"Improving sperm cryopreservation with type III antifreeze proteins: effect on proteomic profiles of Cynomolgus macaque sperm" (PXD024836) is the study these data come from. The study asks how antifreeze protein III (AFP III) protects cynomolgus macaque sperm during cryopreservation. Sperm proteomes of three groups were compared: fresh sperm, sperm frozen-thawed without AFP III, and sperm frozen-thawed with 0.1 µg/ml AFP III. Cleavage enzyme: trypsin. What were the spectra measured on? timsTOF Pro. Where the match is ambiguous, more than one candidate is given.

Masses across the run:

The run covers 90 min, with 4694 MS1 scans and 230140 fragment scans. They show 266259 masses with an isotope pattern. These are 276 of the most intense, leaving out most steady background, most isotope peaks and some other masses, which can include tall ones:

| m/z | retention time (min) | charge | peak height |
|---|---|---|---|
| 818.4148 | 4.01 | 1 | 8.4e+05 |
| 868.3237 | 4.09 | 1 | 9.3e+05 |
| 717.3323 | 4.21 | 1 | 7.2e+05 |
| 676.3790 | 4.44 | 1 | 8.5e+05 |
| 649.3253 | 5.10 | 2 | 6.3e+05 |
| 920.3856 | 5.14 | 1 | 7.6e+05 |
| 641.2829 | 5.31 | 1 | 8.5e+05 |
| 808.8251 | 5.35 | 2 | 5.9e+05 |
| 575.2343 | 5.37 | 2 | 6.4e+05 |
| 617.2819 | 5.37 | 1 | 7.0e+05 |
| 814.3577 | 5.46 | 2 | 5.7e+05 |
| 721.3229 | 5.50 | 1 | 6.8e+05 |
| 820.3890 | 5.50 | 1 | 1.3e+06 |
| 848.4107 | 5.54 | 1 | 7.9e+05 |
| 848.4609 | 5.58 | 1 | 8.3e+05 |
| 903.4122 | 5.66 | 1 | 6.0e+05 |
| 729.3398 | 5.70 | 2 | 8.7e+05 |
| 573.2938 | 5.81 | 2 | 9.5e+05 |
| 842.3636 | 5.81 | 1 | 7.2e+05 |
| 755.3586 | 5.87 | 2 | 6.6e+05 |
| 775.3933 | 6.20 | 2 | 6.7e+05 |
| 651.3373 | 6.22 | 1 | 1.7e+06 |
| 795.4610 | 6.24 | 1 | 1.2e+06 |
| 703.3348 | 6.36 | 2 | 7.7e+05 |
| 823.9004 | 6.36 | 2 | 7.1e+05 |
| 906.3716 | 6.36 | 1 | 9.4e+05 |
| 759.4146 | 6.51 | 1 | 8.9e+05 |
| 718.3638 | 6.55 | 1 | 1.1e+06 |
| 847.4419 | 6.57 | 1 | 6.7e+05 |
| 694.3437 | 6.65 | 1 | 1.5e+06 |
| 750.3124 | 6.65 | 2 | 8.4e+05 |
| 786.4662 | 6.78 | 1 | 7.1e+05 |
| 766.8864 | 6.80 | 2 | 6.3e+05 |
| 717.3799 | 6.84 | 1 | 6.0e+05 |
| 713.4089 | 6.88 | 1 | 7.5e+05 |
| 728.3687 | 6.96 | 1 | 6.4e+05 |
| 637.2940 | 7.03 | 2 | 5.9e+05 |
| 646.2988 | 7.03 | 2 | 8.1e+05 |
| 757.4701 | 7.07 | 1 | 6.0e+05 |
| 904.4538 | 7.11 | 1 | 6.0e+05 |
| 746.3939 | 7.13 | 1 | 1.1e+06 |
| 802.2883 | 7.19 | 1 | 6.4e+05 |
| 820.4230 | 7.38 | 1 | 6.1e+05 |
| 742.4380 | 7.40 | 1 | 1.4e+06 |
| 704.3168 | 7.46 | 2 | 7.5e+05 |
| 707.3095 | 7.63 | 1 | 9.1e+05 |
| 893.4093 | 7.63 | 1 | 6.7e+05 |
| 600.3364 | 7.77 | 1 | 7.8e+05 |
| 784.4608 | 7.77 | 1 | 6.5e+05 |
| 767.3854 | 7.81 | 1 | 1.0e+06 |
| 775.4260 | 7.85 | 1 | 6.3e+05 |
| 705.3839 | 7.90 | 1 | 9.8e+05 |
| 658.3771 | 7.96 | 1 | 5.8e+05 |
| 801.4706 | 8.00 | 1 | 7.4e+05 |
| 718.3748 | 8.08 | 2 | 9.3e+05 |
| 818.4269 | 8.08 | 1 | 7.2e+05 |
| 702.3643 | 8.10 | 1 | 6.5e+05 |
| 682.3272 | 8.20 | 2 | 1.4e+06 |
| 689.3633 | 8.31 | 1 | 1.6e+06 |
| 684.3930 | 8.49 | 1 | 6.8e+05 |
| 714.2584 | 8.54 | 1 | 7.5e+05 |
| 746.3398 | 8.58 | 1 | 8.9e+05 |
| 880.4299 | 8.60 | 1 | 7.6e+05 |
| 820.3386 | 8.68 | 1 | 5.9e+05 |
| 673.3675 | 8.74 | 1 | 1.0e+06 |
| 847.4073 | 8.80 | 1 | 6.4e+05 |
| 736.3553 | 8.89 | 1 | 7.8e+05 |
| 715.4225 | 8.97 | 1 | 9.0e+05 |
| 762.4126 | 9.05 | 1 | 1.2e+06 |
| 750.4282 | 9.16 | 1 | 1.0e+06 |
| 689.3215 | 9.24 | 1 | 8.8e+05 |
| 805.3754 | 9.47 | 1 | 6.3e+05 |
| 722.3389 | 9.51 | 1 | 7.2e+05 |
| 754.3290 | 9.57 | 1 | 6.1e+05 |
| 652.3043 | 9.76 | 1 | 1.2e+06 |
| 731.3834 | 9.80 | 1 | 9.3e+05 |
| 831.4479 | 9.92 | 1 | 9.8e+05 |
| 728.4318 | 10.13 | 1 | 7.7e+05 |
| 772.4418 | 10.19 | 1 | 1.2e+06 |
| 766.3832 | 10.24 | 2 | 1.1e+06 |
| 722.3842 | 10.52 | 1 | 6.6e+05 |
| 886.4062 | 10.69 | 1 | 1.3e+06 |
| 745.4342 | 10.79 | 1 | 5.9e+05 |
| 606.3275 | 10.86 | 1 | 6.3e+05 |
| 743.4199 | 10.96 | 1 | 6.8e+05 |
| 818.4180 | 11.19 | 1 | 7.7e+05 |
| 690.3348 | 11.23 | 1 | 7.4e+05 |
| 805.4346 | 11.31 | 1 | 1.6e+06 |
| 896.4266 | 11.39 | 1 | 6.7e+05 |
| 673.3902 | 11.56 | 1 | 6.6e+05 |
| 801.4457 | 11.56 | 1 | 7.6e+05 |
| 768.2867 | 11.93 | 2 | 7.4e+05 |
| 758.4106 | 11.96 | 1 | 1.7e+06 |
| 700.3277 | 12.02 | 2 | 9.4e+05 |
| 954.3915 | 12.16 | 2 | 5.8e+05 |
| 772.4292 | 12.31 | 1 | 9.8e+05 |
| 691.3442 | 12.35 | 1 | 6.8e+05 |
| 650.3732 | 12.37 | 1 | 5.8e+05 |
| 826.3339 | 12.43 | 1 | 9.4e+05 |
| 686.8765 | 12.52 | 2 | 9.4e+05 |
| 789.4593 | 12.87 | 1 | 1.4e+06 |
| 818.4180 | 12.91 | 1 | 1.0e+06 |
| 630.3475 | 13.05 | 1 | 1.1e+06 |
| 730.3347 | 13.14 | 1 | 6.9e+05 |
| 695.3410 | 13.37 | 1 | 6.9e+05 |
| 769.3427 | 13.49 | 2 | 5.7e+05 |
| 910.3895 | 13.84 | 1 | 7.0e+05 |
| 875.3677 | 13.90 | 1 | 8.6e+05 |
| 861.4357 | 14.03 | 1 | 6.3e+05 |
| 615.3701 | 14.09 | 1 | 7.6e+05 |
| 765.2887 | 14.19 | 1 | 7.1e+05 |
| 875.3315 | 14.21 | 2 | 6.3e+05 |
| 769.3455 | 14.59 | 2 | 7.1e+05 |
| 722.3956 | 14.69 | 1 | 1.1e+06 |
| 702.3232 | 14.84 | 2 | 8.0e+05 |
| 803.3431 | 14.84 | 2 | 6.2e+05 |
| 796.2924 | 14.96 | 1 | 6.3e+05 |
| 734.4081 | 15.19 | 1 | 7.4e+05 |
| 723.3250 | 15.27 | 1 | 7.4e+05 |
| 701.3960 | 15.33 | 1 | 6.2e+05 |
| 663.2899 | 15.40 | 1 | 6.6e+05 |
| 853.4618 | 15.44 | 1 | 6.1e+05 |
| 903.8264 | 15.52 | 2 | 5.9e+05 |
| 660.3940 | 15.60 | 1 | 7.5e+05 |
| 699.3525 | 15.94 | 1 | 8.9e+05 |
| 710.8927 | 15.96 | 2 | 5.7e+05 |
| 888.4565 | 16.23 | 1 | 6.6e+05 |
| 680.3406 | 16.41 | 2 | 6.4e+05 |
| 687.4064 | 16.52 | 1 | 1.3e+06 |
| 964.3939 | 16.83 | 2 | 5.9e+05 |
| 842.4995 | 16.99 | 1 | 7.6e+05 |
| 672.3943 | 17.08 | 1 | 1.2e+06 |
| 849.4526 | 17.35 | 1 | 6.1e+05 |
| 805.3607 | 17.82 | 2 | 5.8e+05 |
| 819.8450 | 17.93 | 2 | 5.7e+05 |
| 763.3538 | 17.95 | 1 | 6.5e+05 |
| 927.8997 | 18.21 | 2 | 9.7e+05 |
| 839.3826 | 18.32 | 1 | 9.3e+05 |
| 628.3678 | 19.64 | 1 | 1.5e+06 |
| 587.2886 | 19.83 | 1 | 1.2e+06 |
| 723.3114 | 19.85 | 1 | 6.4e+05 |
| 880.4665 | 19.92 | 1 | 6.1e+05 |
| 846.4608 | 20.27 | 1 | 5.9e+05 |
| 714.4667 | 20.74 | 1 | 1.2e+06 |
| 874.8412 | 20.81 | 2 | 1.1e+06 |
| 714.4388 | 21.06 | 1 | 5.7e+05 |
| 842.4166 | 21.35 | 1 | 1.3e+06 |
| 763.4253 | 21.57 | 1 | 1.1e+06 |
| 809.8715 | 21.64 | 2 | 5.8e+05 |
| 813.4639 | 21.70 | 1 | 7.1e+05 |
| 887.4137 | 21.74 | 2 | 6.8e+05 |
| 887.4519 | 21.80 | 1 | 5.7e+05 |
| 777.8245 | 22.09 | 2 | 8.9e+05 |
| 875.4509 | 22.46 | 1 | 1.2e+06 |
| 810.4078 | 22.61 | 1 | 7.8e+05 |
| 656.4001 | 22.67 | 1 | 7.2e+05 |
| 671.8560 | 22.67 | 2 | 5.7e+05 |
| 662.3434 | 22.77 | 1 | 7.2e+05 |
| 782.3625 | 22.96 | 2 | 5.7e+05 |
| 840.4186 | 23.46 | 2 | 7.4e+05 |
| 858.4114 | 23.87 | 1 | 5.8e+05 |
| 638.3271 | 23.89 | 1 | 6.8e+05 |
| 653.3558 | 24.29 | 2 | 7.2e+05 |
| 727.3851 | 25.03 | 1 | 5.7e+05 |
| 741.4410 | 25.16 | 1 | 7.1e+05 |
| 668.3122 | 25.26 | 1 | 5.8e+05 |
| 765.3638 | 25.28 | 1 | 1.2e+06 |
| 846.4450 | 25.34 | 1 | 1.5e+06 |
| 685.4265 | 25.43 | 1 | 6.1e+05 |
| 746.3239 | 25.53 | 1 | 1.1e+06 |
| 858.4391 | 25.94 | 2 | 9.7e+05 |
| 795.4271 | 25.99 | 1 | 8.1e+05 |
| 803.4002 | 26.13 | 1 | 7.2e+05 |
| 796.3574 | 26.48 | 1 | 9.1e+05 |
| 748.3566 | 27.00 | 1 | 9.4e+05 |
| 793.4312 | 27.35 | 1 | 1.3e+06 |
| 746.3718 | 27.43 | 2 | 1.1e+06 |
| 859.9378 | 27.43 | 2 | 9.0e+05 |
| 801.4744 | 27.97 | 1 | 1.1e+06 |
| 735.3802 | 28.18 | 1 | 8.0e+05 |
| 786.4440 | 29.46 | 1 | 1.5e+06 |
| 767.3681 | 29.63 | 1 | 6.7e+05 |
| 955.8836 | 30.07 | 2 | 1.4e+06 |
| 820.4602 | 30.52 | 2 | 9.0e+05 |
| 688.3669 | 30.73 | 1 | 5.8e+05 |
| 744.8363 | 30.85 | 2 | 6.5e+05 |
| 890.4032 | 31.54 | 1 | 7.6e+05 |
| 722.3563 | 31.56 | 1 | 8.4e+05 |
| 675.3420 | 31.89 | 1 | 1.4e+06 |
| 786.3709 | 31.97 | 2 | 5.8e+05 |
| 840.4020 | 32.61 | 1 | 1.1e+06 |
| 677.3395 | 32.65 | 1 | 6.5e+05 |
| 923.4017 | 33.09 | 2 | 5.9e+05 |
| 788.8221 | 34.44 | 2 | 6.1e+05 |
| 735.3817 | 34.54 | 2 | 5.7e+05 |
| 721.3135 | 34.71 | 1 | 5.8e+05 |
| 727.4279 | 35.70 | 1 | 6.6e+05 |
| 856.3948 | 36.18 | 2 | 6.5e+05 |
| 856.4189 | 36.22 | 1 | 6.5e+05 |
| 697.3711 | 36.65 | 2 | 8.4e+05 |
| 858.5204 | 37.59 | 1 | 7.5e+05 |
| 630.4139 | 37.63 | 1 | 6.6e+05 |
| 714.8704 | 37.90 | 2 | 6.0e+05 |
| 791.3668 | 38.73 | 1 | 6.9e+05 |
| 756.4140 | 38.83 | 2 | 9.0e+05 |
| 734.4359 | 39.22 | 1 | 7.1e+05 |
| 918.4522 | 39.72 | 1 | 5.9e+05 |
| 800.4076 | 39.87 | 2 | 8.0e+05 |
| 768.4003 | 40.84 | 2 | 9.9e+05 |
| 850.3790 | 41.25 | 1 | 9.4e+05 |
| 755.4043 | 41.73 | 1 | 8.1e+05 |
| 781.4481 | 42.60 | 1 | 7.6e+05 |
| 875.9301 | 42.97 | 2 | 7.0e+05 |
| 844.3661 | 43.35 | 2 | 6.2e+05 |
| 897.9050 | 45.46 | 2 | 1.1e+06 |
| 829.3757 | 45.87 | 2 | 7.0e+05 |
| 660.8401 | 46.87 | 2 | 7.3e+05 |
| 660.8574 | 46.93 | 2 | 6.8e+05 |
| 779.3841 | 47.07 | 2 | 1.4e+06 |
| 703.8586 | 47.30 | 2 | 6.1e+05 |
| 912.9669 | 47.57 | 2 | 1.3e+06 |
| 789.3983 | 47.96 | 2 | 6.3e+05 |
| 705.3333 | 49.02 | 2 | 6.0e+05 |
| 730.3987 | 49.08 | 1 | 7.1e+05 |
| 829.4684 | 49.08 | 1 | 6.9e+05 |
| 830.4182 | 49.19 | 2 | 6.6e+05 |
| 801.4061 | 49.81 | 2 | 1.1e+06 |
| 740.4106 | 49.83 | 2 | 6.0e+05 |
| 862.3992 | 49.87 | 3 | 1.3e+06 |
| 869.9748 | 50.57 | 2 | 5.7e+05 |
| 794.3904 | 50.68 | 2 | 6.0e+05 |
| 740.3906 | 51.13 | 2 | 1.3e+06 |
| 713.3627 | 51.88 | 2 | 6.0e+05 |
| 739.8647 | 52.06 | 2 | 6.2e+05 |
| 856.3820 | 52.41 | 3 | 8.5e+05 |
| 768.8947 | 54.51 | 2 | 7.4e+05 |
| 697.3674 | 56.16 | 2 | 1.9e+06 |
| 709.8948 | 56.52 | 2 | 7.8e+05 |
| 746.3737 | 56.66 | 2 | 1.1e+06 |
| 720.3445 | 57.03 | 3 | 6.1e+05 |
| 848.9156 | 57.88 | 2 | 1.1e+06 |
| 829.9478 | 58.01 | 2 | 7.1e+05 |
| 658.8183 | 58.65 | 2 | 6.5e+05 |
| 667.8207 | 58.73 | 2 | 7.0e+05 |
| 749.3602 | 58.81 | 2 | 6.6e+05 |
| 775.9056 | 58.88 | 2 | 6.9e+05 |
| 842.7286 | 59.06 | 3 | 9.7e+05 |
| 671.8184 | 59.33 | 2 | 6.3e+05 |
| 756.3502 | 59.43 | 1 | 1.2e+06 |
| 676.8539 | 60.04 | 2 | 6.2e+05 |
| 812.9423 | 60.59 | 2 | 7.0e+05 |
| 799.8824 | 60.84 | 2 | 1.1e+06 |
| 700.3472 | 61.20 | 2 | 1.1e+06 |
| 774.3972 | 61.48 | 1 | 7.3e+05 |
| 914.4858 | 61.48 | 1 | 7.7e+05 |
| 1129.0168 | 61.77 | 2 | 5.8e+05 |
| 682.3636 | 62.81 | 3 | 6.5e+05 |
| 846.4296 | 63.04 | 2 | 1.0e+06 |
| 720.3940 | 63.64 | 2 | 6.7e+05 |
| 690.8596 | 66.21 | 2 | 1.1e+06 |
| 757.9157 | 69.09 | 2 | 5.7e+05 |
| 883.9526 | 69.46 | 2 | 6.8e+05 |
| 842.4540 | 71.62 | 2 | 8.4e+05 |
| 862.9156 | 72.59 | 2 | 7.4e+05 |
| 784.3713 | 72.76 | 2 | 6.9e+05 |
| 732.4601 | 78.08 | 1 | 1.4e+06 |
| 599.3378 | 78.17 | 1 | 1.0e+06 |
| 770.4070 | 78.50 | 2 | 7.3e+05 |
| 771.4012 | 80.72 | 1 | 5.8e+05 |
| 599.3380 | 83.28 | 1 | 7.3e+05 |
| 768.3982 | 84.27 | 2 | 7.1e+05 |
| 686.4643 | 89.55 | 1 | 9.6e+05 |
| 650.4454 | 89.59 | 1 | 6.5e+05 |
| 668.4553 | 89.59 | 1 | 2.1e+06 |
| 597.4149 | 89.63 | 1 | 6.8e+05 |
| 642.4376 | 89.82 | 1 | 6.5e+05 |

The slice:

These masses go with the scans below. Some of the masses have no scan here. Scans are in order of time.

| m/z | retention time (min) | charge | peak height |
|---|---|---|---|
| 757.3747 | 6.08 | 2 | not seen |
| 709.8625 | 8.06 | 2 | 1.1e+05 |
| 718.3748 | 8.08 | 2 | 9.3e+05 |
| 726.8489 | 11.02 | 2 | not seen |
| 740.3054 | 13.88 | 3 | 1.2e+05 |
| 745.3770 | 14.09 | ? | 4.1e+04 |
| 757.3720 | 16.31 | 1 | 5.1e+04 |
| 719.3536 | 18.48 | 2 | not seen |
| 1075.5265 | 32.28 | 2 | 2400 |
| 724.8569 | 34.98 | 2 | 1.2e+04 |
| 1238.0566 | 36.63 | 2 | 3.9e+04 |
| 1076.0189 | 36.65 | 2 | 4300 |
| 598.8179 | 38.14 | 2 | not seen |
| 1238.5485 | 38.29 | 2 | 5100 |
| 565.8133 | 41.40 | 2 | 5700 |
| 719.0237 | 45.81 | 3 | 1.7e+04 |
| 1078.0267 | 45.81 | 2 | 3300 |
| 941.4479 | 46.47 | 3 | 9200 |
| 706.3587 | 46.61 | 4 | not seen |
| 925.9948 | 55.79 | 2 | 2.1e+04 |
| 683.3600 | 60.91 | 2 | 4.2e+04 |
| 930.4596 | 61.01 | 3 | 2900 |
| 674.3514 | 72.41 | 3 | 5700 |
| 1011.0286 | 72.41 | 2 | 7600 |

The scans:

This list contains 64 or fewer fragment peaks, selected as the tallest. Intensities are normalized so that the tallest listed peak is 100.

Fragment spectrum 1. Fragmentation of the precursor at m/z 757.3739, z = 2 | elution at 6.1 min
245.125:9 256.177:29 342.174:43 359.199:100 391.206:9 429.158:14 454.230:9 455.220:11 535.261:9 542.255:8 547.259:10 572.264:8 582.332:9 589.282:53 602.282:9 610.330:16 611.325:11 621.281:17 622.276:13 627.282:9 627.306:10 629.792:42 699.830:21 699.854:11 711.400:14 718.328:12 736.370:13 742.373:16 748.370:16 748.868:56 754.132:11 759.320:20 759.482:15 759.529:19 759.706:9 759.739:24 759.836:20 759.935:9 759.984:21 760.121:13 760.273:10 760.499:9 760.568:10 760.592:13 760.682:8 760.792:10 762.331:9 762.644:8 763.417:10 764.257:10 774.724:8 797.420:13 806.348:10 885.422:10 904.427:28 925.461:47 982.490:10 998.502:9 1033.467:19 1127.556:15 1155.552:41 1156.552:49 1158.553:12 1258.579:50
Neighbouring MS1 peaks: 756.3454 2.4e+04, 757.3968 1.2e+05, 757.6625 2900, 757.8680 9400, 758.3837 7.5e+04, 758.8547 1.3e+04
Ions assigned: 359.199 y3, 589.282 y5, 718.328 y6, 904.427 y8, 1033.467 y9, 1258.579 y11, 629.792 y11^2+, 256.177 b2, 610.330 b5, 925.461 b8, 1155.552 b10, 245.125 y2-NH3, 342.174 y3-NH3, 572.264 y5-NH3, 621.281 y11-NH3^2+, 454.230 b8-H2O^2+, 582.332 a5, 1127.556 a10, 748.370 p-H2O^2+, 748.868 p-NH3^2+, 1156.552 b10 13C
Candidate: VRPQEVSETEPSR
Confidence in the match: 99%

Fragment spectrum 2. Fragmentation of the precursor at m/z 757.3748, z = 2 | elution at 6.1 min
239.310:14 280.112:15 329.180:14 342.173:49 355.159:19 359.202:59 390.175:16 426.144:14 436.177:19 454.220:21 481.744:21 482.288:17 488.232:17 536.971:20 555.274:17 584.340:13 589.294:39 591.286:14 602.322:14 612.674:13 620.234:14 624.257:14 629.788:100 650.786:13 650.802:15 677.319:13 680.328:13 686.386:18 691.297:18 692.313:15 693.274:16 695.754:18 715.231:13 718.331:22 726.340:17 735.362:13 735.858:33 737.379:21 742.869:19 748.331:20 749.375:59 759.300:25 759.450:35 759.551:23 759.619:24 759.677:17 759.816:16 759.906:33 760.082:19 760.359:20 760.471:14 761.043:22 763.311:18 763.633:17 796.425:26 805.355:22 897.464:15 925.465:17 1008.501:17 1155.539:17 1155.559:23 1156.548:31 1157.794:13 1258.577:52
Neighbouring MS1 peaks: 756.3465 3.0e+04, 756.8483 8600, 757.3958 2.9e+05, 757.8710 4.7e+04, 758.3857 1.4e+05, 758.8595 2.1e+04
The same precursor as scan 1 and at about the same time. Shared peaks include scan 1's b8, b10, y3, y5, y6, y11 and y11^2+.
Ions assigned: 359.202 y3, 589.294 y5, 718.331 y6, 805.355 y7, 1258.577 y11, 629.788 y11^2+, 796.425 b7, 925.465 b8, 1155.559 b10, 342.173 y3-NH3, 1008.501 b9-H2O, 355.159 internal PQE
Candidate: VRPQEVSETEPSR
Confidence in the match: 90%

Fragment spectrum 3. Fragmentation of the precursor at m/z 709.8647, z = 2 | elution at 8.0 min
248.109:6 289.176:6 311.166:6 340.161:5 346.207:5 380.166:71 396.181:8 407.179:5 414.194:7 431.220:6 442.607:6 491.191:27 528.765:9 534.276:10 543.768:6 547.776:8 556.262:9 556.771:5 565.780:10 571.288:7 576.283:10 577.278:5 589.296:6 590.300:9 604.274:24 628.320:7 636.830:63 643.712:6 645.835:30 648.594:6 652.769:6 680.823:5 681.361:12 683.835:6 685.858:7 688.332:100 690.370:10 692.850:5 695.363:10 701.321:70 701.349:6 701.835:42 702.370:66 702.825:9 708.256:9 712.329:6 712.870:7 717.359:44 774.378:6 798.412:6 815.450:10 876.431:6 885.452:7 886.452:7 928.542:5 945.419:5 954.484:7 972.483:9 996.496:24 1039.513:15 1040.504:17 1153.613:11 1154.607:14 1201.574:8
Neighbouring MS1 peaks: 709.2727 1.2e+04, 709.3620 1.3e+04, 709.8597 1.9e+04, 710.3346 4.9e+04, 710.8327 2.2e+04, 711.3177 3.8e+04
Ions assigned: 346.207 y4, 534.276 y6, 702.370 y8, 815.450 y9, 928.542 y10, 1153.613 y12, 645.835 y13^2+, 681.361 y14^2+, 491.191 b5, 604.274 b6, 717.359 b7, 885.452 b9, 972.483 b10, 565.780 b12^2+, 1201.574 b13, 636.830 b14^2+, 248.109 b3-H2O, 954.484 b10-H2O, 528.765 b11-NH3^2+, 556.771 b12-H2O^2+, 576.283 a6, 701.349 p-NH3^2+, 414.194 internal PASTG, 886.452 b9 13C, 1154.607 y12 13C
Candidate: GAHQN(-17.03)IIPASTGAAK
Confidence in the match: 45%
Lower-ranked matches: GAHQ(-17.03)NIIPASTGAAK - 30%
The site of the modification is ambiguous.

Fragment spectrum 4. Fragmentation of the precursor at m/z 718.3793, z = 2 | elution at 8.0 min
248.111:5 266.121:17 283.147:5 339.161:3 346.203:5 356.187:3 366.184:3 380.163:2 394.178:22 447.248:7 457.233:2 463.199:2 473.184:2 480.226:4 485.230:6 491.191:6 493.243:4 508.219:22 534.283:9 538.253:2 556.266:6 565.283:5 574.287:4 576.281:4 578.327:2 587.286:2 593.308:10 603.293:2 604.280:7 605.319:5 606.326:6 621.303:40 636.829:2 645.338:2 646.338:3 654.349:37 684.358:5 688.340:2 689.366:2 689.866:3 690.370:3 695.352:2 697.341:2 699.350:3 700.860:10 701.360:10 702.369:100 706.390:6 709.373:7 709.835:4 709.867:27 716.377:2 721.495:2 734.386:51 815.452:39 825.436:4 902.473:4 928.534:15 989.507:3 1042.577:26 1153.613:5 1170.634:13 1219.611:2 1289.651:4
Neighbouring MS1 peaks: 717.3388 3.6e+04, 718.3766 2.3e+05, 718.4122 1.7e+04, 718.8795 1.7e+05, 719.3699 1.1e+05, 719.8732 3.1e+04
Ions assigned: 346.203 y4, 447.248 y5, 534.283 y6, 605.319 y7, 702.369 y8, 815.452 y9, 928.534 y10, 1042.577 y11, 1170.634 y12, 654.349 y13^2+, 689.866 y14^2+, 266.121 b3, 394.178 b4, 508.219 b5, 621.303 b6, 734.386 b7, 902.473 b9, 989.507 b10, 574.287 b12^2+, 1289.651 b14, 684.358 y8-H2O, 1153.613 y12-NH3, 248.111 b3-H2O, 491.191 b5-NH3, 603.293 b6-H2O, 604.280 b6-NH3, 716.377 b7-H2O, 565.283 b12-H2O^2+, 366.184 a4, 480.226 a5, 593.308 a6, 706.390 a7, 709.373 p-H2O^2+, 709.867 p-NH3^2+, 356.187 internal QNI, 380.163 internal HQN, 485.230 internal PASTGA, 493.243 internal HQNI, 690.370 y14^2+ 13C
Candidate: GAHQNIIPASTGAAK
Confidence in the match: 99%

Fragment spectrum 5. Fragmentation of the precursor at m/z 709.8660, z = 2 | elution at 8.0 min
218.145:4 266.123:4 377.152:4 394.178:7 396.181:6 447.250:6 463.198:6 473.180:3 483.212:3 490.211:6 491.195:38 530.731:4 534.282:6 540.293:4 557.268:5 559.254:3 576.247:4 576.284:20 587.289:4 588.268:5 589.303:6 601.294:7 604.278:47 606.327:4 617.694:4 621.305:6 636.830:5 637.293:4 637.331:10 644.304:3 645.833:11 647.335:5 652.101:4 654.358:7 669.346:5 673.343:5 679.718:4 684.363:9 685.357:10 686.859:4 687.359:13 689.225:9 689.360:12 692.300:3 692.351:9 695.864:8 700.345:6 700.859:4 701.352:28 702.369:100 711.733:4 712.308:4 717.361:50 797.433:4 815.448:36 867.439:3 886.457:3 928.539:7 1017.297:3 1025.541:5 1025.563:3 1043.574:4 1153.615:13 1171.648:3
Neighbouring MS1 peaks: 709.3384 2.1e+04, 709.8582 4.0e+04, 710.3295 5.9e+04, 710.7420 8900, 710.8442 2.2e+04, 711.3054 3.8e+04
Against scan 4, this peptide measures about 17.03 Da lighter. Recurring here: scan 4's b3, b4, y5, y6, y8, y9 and y10. Moved by the same mass: that scan's b5 to 491.195, b6 to 604.278, b7 to 717.361, y11 to 1025.563, y12 to 1153.615.
Ions assigned: 218.145 y2, 447.250 y5, 534.282 y6, 702.369 y8, 815.448 y9, 928.539 y10, 1025.563 y11, 1153.615 y12, 645.833 y13^2+, 266.123 b3, 394.178 b4, 491.195 b5, 604.278 b6, 717.361 b7, 601.294 b13^2+, 684.363 y8-H2O, 685.357 y8-NH3, 797.433 y9-H2O, 636.830 y13-H2O^2+, 637.331 y13-NH3^2+, 377.152 b4-NH3, 473.180 b5-H2O, 700.345 b7-NH3, 867.439 b9-H2O, 557.268 b12-NH3^2+, 463.198 a5, 576.284 a6, 700.859 p-H2O^2+, 701.352 p-NH3^2+
Candidate: GAHQN(-17.03)IIPASTGAAK
Confidence in the match: 70%

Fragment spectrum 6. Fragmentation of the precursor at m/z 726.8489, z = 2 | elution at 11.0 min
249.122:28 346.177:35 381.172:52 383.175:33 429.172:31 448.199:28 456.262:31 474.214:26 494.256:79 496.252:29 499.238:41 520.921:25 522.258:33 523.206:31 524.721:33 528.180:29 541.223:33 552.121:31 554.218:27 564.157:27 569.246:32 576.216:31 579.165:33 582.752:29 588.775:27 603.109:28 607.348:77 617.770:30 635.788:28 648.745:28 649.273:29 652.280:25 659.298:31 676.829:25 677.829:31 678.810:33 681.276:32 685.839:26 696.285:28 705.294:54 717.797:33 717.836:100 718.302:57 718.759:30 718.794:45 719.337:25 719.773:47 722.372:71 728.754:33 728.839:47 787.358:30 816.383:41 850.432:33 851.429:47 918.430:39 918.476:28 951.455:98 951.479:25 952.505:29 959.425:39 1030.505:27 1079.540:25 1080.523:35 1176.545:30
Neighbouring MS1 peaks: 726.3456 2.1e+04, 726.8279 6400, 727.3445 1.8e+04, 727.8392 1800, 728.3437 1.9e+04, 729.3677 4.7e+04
Ions assigned: 494.256 y4, 607.348 y5, 722.372 y6, 850.432 y7, 951.479 y8, 1079.540 y9, 1176.545 y10-NH3, 588.775 y10-NH3^2+
Candidate: TSANQTQDIIM(+15.99)SK
Confidence in the match: 99%

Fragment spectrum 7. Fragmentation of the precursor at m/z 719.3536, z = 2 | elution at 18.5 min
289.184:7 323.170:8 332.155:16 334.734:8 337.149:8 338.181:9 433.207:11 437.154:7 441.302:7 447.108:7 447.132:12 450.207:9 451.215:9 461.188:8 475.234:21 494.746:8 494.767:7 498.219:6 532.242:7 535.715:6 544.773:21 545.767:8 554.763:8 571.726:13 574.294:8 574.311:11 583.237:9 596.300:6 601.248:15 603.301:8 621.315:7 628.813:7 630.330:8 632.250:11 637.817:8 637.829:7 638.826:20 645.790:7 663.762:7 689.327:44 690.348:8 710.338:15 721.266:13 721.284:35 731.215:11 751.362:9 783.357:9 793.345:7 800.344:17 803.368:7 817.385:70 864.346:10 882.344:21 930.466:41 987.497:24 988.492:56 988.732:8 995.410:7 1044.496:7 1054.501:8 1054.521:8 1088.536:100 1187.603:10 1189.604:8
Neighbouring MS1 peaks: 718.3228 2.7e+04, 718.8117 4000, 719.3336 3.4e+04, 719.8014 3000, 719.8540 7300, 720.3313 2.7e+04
Ions assigned: 338.181 y2, 475.234 y3, 574.311 y4, 689.327 y5, 817.385 y6, 930.466 y7, 987.497 y8, 1088.536 y9, 544.773 y9^2+, 1187.603 y10, 637.829 y11^2+, 451.215 b4, 621.315 b6, 800.344 y6-NH3, 628.813 y11-H2O^2+, 332.155 b3-H2O, 433.207 b4-H2O, 603.301 b6-H2O, 710.338 p-H2O^2+
Candidate: YSVTGLQDVHYR
Confidence in the match: 99%

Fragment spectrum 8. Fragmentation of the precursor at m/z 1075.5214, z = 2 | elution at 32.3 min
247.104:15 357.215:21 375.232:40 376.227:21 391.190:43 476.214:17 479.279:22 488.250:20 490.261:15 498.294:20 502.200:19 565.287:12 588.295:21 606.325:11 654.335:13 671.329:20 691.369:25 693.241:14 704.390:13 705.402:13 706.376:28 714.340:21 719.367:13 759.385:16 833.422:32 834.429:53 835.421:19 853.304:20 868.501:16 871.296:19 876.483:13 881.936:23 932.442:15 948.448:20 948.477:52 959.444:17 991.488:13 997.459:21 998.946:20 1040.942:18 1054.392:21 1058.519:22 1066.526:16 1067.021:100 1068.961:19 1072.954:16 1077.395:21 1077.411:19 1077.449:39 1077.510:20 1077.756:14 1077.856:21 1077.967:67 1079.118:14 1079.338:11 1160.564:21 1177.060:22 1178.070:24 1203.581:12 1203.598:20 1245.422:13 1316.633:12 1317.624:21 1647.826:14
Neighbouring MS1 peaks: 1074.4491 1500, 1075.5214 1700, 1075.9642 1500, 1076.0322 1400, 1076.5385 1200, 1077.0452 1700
Ions assigned: 375.232 y3, 704.390 y6, 833.422 y7, 991.488 y9, 1316.633 y12, 391.190 b3, 706.376 b6, 834.429 b7, 948.477 b8, 1317.624 b12, 357.215 y3-H2O, 714.340 y13-NH3^2+, 588.295 b5-NH3, 1066.526 p-H2O^2+, 1067.021 p-NH3^2+
Candidate: QYVLTTQNPNGTESEITVR
Confidence in the match: 90%

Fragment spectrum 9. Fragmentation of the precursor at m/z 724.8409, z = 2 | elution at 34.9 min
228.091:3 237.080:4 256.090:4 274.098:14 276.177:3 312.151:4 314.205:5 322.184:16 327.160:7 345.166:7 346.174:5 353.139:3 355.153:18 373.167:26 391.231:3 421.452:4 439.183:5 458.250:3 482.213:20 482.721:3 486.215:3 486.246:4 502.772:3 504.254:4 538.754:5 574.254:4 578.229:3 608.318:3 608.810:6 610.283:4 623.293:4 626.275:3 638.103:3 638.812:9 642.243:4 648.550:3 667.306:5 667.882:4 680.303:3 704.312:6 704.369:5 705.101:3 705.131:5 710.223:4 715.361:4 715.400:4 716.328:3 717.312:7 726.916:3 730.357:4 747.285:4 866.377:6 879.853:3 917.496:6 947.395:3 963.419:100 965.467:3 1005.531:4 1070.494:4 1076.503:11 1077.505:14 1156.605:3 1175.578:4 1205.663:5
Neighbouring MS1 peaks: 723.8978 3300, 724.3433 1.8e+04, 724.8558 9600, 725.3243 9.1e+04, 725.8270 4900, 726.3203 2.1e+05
Ions assigned: 322.184 y2, 866.377 y6, 963.419 y7, 482.213 y7^2+, 1076.503 y8, 538.754 y8^2+, 1175.578 y9, 638.812 y10^2+, 274.098 b3, 373.167 b4, 486.246 b5, 256.090 b3-H2O, 355.153 b4-H2O, 716.328 p-NH3^2+, 314.205 internal TVI, 642.243 internal PYHED, 1077.505 y8 13C
Candidate: GDTVIPYHEDFR
Confidence in the match: 99%

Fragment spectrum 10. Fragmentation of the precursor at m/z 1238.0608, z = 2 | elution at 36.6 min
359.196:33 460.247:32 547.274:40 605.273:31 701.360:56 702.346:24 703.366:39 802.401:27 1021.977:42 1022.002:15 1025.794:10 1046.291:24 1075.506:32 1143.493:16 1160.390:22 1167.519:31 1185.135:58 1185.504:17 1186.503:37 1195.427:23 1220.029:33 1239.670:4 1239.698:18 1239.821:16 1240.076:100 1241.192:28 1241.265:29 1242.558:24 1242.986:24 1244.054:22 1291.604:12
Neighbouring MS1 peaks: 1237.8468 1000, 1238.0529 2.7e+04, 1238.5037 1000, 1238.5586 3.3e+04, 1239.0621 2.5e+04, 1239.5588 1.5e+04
Ions assigned: 359.196 y3, 460.247 y4, 547.274 y5, 701.360 y7, 802.401 y8, 1075.506 y10, 702.346 y13^2+, 1022.002 y20^2+, 1185.504 b12, 1167.519 b12-H2O
Candidate: STEDPPGSEATLSQWSTPGSTPSR
Confidence in the match: 90%

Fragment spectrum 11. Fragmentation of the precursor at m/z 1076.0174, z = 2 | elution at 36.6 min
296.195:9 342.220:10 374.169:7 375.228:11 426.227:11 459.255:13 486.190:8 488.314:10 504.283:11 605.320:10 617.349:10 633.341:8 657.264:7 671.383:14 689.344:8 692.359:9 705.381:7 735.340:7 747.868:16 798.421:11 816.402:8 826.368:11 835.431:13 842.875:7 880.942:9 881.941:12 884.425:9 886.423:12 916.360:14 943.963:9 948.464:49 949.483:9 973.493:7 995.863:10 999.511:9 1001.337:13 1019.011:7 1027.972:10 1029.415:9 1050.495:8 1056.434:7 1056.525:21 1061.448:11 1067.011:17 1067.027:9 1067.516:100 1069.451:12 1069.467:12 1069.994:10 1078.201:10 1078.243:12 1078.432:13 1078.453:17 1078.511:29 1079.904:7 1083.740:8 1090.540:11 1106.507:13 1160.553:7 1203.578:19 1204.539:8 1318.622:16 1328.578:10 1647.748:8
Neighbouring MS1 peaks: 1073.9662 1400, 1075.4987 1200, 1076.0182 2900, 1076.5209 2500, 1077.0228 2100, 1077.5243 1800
Relative to scan 8, this peptide measures about 0.99 Da heavier. Shared peaks include scan 8's b8 and y3. Shifted by that mass: scan 8's b12 to 1318.622.
Ions assigned: 375.228 y3, 488.314 y4, 617.349 y5, 1106.507 y10, 1203.578 y11, 1647.748 y15, 880.942 y16^2+, 504.283 b4, 605.320 b5, 948.464 b8, 1160.553 b10, 1318.622 b12, 816.402 y7-NH3, 973.493 y9-H2O, 374.169 b3-NH3, 689.344 b6-NH3, 1067.027 p-H2O^2+, 1067.516 p-NH3^2+
Candidate: QYVLTTQNPN(+0.98)GTESEITVR
Confidence in the match: 90%

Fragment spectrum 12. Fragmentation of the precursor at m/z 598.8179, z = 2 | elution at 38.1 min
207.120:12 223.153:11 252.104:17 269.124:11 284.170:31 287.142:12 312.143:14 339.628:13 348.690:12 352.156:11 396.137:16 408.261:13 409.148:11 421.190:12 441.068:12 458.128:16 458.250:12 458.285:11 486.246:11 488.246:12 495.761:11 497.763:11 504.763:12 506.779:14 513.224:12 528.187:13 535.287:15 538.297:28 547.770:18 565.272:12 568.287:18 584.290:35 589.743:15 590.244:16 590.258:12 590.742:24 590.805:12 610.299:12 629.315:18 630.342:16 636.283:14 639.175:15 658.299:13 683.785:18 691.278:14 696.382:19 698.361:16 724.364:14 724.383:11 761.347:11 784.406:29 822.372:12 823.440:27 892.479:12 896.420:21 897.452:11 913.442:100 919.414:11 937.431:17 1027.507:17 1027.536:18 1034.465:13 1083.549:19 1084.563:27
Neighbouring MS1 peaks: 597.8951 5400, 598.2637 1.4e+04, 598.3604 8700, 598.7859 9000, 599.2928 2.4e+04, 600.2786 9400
Ions assigned: 284.170 y2, 584.290 y4, 784.406 y6, 913.442 y7, 1083.549 y9, 896.420 y7-NH3, 504.763 y8-H2O^2+
Candidate: LGIESLWNHK
Confidence in the match: 99%

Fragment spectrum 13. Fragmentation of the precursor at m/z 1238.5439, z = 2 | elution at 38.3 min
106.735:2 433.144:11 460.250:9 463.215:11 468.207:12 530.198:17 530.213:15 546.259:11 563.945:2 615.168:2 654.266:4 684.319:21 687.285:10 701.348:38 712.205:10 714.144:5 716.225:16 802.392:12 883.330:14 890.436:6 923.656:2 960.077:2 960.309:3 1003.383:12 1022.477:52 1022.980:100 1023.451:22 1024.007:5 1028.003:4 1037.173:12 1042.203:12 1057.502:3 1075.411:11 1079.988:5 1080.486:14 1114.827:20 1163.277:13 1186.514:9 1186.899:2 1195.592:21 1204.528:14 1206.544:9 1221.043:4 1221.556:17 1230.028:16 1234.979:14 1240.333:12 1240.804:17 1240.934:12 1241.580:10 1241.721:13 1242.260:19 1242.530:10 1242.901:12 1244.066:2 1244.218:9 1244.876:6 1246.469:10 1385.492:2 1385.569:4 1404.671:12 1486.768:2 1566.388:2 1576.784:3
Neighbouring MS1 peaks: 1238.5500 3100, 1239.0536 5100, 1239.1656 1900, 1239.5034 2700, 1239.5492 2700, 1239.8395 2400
Relative to scan 10, this peptide measures about 0.97 Da heavier. Shared peaks include scan 10's y4, y7 and y8. Shifted by that mass, divided by the ion's charge: scan 10's y20^2+ to 1022.477.
Ions assigned: 460.250 y4, 701.348 y7, 802.392 y8, 1404.671 y13, 1576.784 y15, 1022.477 y20^2+, 1079.988 y21^2+, 530.213 b5, 684.319 y7-NH3, 1057.502 y10-H2O, 1186.514 y23-NH3^2+, 1230.028 p-NH3^2+, 468.207 internal PPGSE, 1022.980 y20^2+ 13C
Candidate: STEDPPGSEATLSQ(+0.98)WSTPGSTPSR
Confidence in the match: 55%

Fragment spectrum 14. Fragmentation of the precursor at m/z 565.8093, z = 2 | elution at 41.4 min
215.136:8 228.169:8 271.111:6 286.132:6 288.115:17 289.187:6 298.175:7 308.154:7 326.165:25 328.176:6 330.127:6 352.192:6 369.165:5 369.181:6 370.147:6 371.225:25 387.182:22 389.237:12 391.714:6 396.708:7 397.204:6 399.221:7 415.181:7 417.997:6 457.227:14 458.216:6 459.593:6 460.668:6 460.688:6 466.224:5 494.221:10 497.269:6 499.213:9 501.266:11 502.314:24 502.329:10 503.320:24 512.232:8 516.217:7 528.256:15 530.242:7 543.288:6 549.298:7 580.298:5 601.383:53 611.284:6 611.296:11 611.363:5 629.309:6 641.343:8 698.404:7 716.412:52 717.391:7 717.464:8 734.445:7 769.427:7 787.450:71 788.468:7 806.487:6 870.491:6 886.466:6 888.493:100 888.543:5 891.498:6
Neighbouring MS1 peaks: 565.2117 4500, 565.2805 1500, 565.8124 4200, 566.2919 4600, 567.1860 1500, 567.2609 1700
Ions assigned: 389.237 y3, 502.314 y4, 601.383 y5, 716.412 y6, 787.450 y7, 888.493 y8, 530.242 b5, 629.309 b6, 371.225 y3-H2O, 698.404 y6-H2O, 870.491 y8-H2O, 326.165 b3-H2O, 397.204 b4-H2O, 512.232 b5-H2O, 611.296 b6-H2O, 215.136 a2, 288.115 internal TAD, 387.182 internal TADV, 399.221 internal ADVI, 457.227 internal DVIE
Candidate: ELTADVIELK
Confidence in the match: 99%

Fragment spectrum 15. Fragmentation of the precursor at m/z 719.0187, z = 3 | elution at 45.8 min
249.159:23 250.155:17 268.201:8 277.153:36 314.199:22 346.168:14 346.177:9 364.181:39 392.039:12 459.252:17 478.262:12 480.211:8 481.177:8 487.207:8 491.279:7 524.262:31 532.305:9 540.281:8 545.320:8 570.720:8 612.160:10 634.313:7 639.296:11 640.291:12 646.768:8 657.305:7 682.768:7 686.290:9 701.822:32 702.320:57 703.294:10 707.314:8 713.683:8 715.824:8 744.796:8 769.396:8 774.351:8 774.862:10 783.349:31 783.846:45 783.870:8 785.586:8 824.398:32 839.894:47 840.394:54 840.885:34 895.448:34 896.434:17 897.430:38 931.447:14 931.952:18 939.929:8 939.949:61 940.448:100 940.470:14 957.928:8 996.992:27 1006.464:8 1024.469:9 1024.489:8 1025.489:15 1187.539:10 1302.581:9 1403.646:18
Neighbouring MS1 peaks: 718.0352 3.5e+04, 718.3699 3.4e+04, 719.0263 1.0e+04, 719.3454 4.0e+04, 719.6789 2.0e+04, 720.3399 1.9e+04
Ions assigned: 524.262 y4, 639.296 y5, 824.398 y7, 895.448 y8, 1024.489 y9, 1187.539 y10, 701.822 y12^2+, 783.349 y13^2+, 839.894 y14^2+, 896.434 y15^2+, 939.949 y16^2+, 277.153 b2, 364.181 b3, 1006.464 y9-H2O, 774.351 y13-H2O^2+, 931.447 y16-NH3^2+, 346.177 b3-H2O, 459.252 b4-H2O, 249.159 a2, 491.279 internal LIYT, 783.846 y13^2+ 13C, 840.394 y14^2+ 13C, 931.952 y16-NH3^2+ 13C, 940.448 y16^2+ 13C
Candidate: YLSLIYTNYEAGKDDYVK
Confidence in the match: 65%
Lower-ranked matches: YISLIYTNYEAGKDDYVK - 30%
The sequence fits with Ile and with Leu.

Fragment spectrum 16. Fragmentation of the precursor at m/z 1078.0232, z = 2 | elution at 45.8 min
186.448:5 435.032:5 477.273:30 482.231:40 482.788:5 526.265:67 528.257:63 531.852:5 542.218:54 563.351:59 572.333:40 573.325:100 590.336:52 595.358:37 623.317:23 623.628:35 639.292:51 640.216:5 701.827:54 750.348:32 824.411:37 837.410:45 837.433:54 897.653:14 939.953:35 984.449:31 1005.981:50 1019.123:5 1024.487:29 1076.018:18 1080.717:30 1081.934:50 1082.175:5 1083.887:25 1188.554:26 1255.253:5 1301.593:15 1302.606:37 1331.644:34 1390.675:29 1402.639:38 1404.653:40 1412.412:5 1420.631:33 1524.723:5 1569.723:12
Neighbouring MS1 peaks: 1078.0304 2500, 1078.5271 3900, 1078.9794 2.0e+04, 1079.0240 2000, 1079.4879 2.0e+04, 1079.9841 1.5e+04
Ions assigned: 639.292 y5, 824.411 y7, 1024.487 y9, 1301.593 y11, 1402.639 y12, 701.827 y12^2+, 939.953 y16^2+, 477.273 b4, 1331.644 b11, 542.218 internal YTNY
Candidate: YLSLIYTNYEAGKDDYVK
Confidence in the match: 60%
Lower-ranked matches: YISLIYTNYEAGKDDYVK - 30%
The sequence fits with Ile and with Leu.

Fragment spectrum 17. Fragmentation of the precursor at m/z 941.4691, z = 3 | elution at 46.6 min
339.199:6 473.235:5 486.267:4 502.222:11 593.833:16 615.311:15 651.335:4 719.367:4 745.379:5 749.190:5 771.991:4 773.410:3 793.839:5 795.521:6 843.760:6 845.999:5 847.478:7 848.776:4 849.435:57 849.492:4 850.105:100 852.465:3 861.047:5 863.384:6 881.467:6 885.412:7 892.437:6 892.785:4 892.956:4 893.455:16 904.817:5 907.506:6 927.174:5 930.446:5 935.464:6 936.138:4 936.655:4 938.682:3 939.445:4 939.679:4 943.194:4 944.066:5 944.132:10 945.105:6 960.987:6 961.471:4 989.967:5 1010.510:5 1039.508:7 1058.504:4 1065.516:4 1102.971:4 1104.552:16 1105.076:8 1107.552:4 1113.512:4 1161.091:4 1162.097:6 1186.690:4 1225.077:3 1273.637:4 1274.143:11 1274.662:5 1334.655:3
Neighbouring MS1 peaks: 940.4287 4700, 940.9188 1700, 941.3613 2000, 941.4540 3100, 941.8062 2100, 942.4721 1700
Ions assigned: 847.478 y6, 593.833 y9^2+, 651.335 y10^2+, 892.437 y14^2+, 960.987 y15^2+, 1010.510 y16^2+, 1104.552 y18^2+, 1161.091 y19^2+, 1273.637 y21^2+, 849.435 y21^3+, 502.222 b4, 615.311 b5, 1039.508 b9, 885.412 b8-NH3, 935.464 p-H2O^3+, 1274.143 y21^2+ 13C
Candidate: FEPQISTVHPQQEDPNKPYWILR
Confidence in the match: 90%

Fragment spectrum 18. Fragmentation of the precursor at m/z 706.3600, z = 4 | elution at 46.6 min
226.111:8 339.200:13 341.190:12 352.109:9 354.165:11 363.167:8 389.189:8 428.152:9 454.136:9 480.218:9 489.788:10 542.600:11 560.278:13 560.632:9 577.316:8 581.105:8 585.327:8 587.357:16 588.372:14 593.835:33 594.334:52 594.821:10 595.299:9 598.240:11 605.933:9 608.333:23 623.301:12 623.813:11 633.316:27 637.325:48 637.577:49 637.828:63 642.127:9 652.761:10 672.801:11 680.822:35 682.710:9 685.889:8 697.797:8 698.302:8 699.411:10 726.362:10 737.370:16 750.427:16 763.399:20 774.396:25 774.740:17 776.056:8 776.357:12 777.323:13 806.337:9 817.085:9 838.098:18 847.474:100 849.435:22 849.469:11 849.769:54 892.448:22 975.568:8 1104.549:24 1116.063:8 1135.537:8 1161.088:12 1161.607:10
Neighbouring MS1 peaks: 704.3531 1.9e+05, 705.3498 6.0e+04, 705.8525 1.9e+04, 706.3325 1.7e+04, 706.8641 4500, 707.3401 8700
Same neutral mass as scan 17, at another charge and at about the same time. Recurring here: that scan's y6, y9^2+, y14^2+, y18^2+, y19^2+ and y21^3+.
Ions assigned: 587.357 y4, 750.427 y5, 847.474 y6, 975.568 y7, 593.835 y9^2+, 892.448 y14^2+, 595.299 y14^3+, 1104.549 y18^2+, 1161.088 y19^2+, 774.396 y19^3+, 817.085 y20^3+, 849.435 y21^3+, 637.325 y21^4+, 585.327 y9-NH3^2+, 560.278 b10-NH3^2+, 623.813 b11-H2O^2+, 339.200 internal PQI, 598.240 internal PQQED, 637.577 y21^4+ 13C, 637.828 y21^4+ 13C2, 849.769 y21^3+ 13C
Candidate: FEPQISTVHPQQEDPNKPYWILR
Confidence in the match: 90%

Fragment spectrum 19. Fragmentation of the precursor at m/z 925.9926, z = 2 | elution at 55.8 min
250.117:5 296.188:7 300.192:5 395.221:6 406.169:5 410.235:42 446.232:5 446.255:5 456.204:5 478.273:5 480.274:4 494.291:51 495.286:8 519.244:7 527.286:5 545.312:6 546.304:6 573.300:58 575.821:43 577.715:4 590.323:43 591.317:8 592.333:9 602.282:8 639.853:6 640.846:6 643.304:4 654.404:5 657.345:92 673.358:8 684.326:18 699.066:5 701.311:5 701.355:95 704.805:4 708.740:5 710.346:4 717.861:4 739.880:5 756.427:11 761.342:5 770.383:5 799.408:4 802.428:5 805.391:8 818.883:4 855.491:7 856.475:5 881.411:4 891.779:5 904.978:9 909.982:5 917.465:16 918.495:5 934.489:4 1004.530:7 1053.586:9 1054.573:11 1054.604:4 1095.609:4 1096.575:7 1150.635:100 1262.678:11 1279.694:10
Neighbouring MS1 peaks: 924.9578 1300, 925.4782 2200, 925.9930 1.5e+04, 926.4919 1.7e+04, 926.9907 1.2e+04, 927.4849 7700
Ions assigned: none
Candidate: no confident match

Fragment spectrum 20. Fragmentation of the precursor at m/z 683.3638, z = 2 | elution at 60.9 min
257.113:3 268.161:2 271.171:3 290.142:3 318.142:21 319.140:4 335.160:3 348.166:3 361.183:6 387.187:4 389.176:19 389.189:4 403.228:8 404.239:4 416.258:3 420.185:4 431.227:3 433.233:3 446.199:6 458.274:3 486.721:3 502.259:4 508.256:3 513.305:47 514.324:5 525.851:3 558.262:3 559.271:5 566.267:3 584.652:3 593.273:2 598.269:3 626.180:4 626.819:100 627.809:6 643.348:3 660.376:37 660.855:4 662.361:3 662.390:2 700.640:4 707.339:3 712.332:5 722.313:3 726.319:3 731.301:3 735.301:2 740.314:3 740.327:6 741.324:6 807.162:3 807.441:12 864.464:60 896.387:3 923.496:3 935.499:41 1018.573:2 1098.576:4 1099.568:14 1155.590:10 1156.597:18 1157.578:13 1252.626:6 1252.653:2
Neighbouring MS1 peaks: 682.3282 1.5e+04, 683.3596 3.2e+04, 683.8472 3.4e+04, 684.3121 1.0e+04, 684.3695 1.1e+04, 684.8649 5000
Ions assigned: 416.258 y3, 513.305 y4, 660.376 y5, 807.441 y6, 864.464 y7, 935.499 y8, 1098.576 y9, 1155.590 y10, 1252.653 y11, 626.819 y11^2+, 268.161 b3, 431.227 b4, 502.259 b5, 559.271 b6, 271.171 y2-NH3, 643.348 y5-NH3, 403.228 a4, 318.142 internal PGY, 389.176 internal PGYA, 446.199 internal PGYAG
Candidate: IPGYAGFFPQLR
Confidence in the match: 99%

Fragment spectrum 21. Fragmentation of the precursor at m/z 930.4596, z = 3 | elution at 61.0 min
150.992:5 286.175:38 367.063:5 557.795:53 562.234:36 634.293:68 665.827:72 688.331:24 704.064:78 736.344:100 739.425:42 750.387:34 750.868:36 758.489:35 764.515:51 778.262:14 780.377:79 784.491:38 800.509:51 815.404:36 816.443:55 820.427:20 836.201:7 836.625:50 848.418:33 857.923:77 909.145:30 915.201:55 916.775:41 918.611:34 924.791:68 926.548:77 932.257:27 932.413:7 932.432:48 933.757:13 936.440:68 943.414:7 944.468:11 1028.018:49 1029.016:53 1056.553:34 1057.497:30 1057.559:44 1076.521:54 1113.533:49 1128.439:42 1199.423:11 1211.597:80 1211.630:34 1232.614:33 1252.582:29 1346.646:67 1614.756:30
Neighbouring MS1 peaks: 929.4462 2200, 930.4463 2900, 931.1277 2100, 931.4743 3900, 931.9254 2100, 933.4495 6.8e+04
Ions assigned: 634.293 y5, 848.418 y7, 1076.521 y9, 1232.614 y11, 1346.646 y13, 820.427 b8, 1056.553 b10, 750.868 b15^2+, 1614.756 b17, 1028.018 b21^2+, 944.468 y8-NH3, 286.175 internal ITA, 1057.559 b10 13C
Candidate: C(+39.99)PKPVIAAVHGGC(+57.02)IGGGVDLITAC(+57.02)DIR
Confidence in the match: 35%

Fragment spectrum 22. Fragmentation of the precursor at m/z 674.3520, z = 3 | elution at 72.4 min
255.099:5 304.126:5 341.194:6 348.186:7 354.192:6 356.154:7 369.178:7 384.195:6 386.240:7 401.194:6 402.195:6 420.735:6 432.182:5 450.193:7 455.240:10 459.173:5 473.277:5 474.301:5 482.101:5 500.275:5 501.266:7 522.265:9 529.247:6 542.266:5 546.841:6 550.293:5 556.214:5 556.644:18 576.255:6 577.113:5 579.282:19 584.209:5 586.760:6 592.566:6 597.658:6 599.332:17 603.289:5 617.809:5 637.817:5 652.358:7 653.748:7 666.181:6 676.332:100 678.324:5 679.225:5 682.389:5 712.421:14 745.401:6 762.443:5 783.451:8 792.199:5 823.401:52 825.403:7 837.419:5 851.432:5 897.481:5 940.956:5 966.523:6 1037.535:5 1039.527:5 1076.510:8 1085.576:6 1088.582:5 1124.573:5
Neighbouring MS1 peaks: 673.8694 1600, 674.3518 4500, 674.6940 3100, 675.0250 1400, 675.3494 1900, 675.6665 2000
Ions assigned: 522.265 y4, 579.282 y5, 676.332 y6, 823.401 y7, 1037.535 y9, 1124.573 y10, 401.194 b4, 500.275 b5, 599.332 b6, 712.421 b7, 783.451 b8, 897.481 b10, 1085.576 b12, 966.523 b11-H2O
Candidate: LADTVVLAGGSTLFPGFAER
Confidence in the match: 99%

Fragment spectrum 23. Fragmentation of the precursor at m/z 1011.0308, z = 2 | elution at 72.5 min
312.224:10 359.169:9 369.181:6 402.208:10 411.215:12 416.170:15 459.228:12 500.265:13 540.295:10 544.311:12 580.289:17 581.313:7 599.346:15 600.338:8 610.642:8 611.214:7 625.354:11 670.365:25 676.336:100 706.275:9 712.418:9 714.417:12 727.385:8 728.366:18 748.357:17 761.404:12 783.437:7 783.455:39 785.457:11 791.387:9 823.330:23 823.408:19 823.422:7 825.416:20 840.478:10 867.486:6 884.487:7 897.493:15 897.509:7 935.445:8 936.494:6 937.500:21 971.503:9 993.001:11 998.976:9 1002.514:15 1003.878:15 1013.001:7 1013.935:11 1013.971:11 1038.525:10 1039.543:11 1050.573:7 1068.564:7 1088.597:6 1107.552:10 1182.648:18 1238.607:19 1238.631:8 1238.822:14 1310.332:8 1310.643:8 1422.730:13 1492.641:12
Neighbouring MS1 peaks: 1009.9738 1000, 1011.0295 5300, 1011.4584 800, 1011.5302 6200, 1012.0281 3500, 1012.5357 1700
Same neutral mass as scan 22, at another charge and at about the same time. The peaks in common include that scan's b5, b6, b7, b8, y6 and y7.
Ions assigned: 676.336 y6, 823.408 y7, 936.494 y8, 1238.607 y12, 1422.730 y14, 761.404 y15^2+, 500.265 b5, 599.346 b6, 712.418 b7, 783.455 b8, 840.478 b9, 897.509 b10, 1107.552 y10-NH3, 1002.514 p-NH3^2+, 312.224 internal VVL
Candidate: LADTVVLAGGSTLFPGFAER
Confidence in the match: 90%

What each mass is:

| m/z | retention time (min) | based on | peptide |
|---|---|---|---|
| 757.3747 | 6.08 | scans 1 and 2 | VRPQEVSETEPSR |
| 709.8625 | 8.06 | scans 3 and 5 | GAHQN(-17.03)IIPASTGAAK (uncertain) |
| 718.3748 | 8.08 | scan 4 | GAHQNIIPASTGAAK |
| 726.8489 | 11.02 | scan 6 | TSANQTQDIIM(+15.99)SK |
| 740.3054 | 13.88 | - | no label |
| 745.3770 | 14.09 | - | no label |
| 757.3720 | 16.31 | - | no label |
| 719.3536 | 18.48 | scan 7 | YSVTGLQDVHYR |
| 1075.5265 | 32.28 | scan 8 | QYVLTTQNPNGTESEITVR |
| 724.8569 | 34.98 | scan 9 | GDTVIPYHEDFR |
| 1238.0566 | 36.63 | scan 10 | STEDPPGSEATLSQWSTPGSTPSR |
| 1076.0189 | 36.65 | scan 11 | QYVLTTQNPN(+0.98)GTESEITVR |
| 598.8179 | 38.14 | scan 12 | LGIESLWNHK |
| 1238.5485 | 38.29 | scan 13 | STEDPPGSEATLSQ(+0.98)WSTPGSTPSR (uncertain) |
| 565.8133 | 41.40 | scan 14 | ELTADVIELK |
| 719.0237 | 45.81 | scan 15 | YLSLIYTNYEAGKDDYVK (I or L uncertain) |
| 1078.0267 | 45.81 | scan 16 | YLSLIYTNYEAGKDDYVK (I or L uncertain) |
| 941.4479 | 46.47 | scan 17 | FEPQISTVHPQQEDPNKPYWILR |
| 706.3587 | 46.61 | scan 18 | FEPQISTVHPQQEDPNKPYWILR |
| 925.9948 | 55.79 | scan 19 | no label |
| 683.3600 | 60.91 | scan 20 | IPGYAGFFPQLR |
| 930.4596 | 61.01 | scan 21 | C(+39.99)PKPVIAAVHGGC(+57.02)IGGGVDLITAC(+57.02)DIR (only a guess) |
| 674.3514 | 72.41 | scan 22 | LADTVVLAGGSTLFPGFAER |
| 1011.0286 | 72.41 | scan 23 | LADTVVLAGGSTLFPGFAER |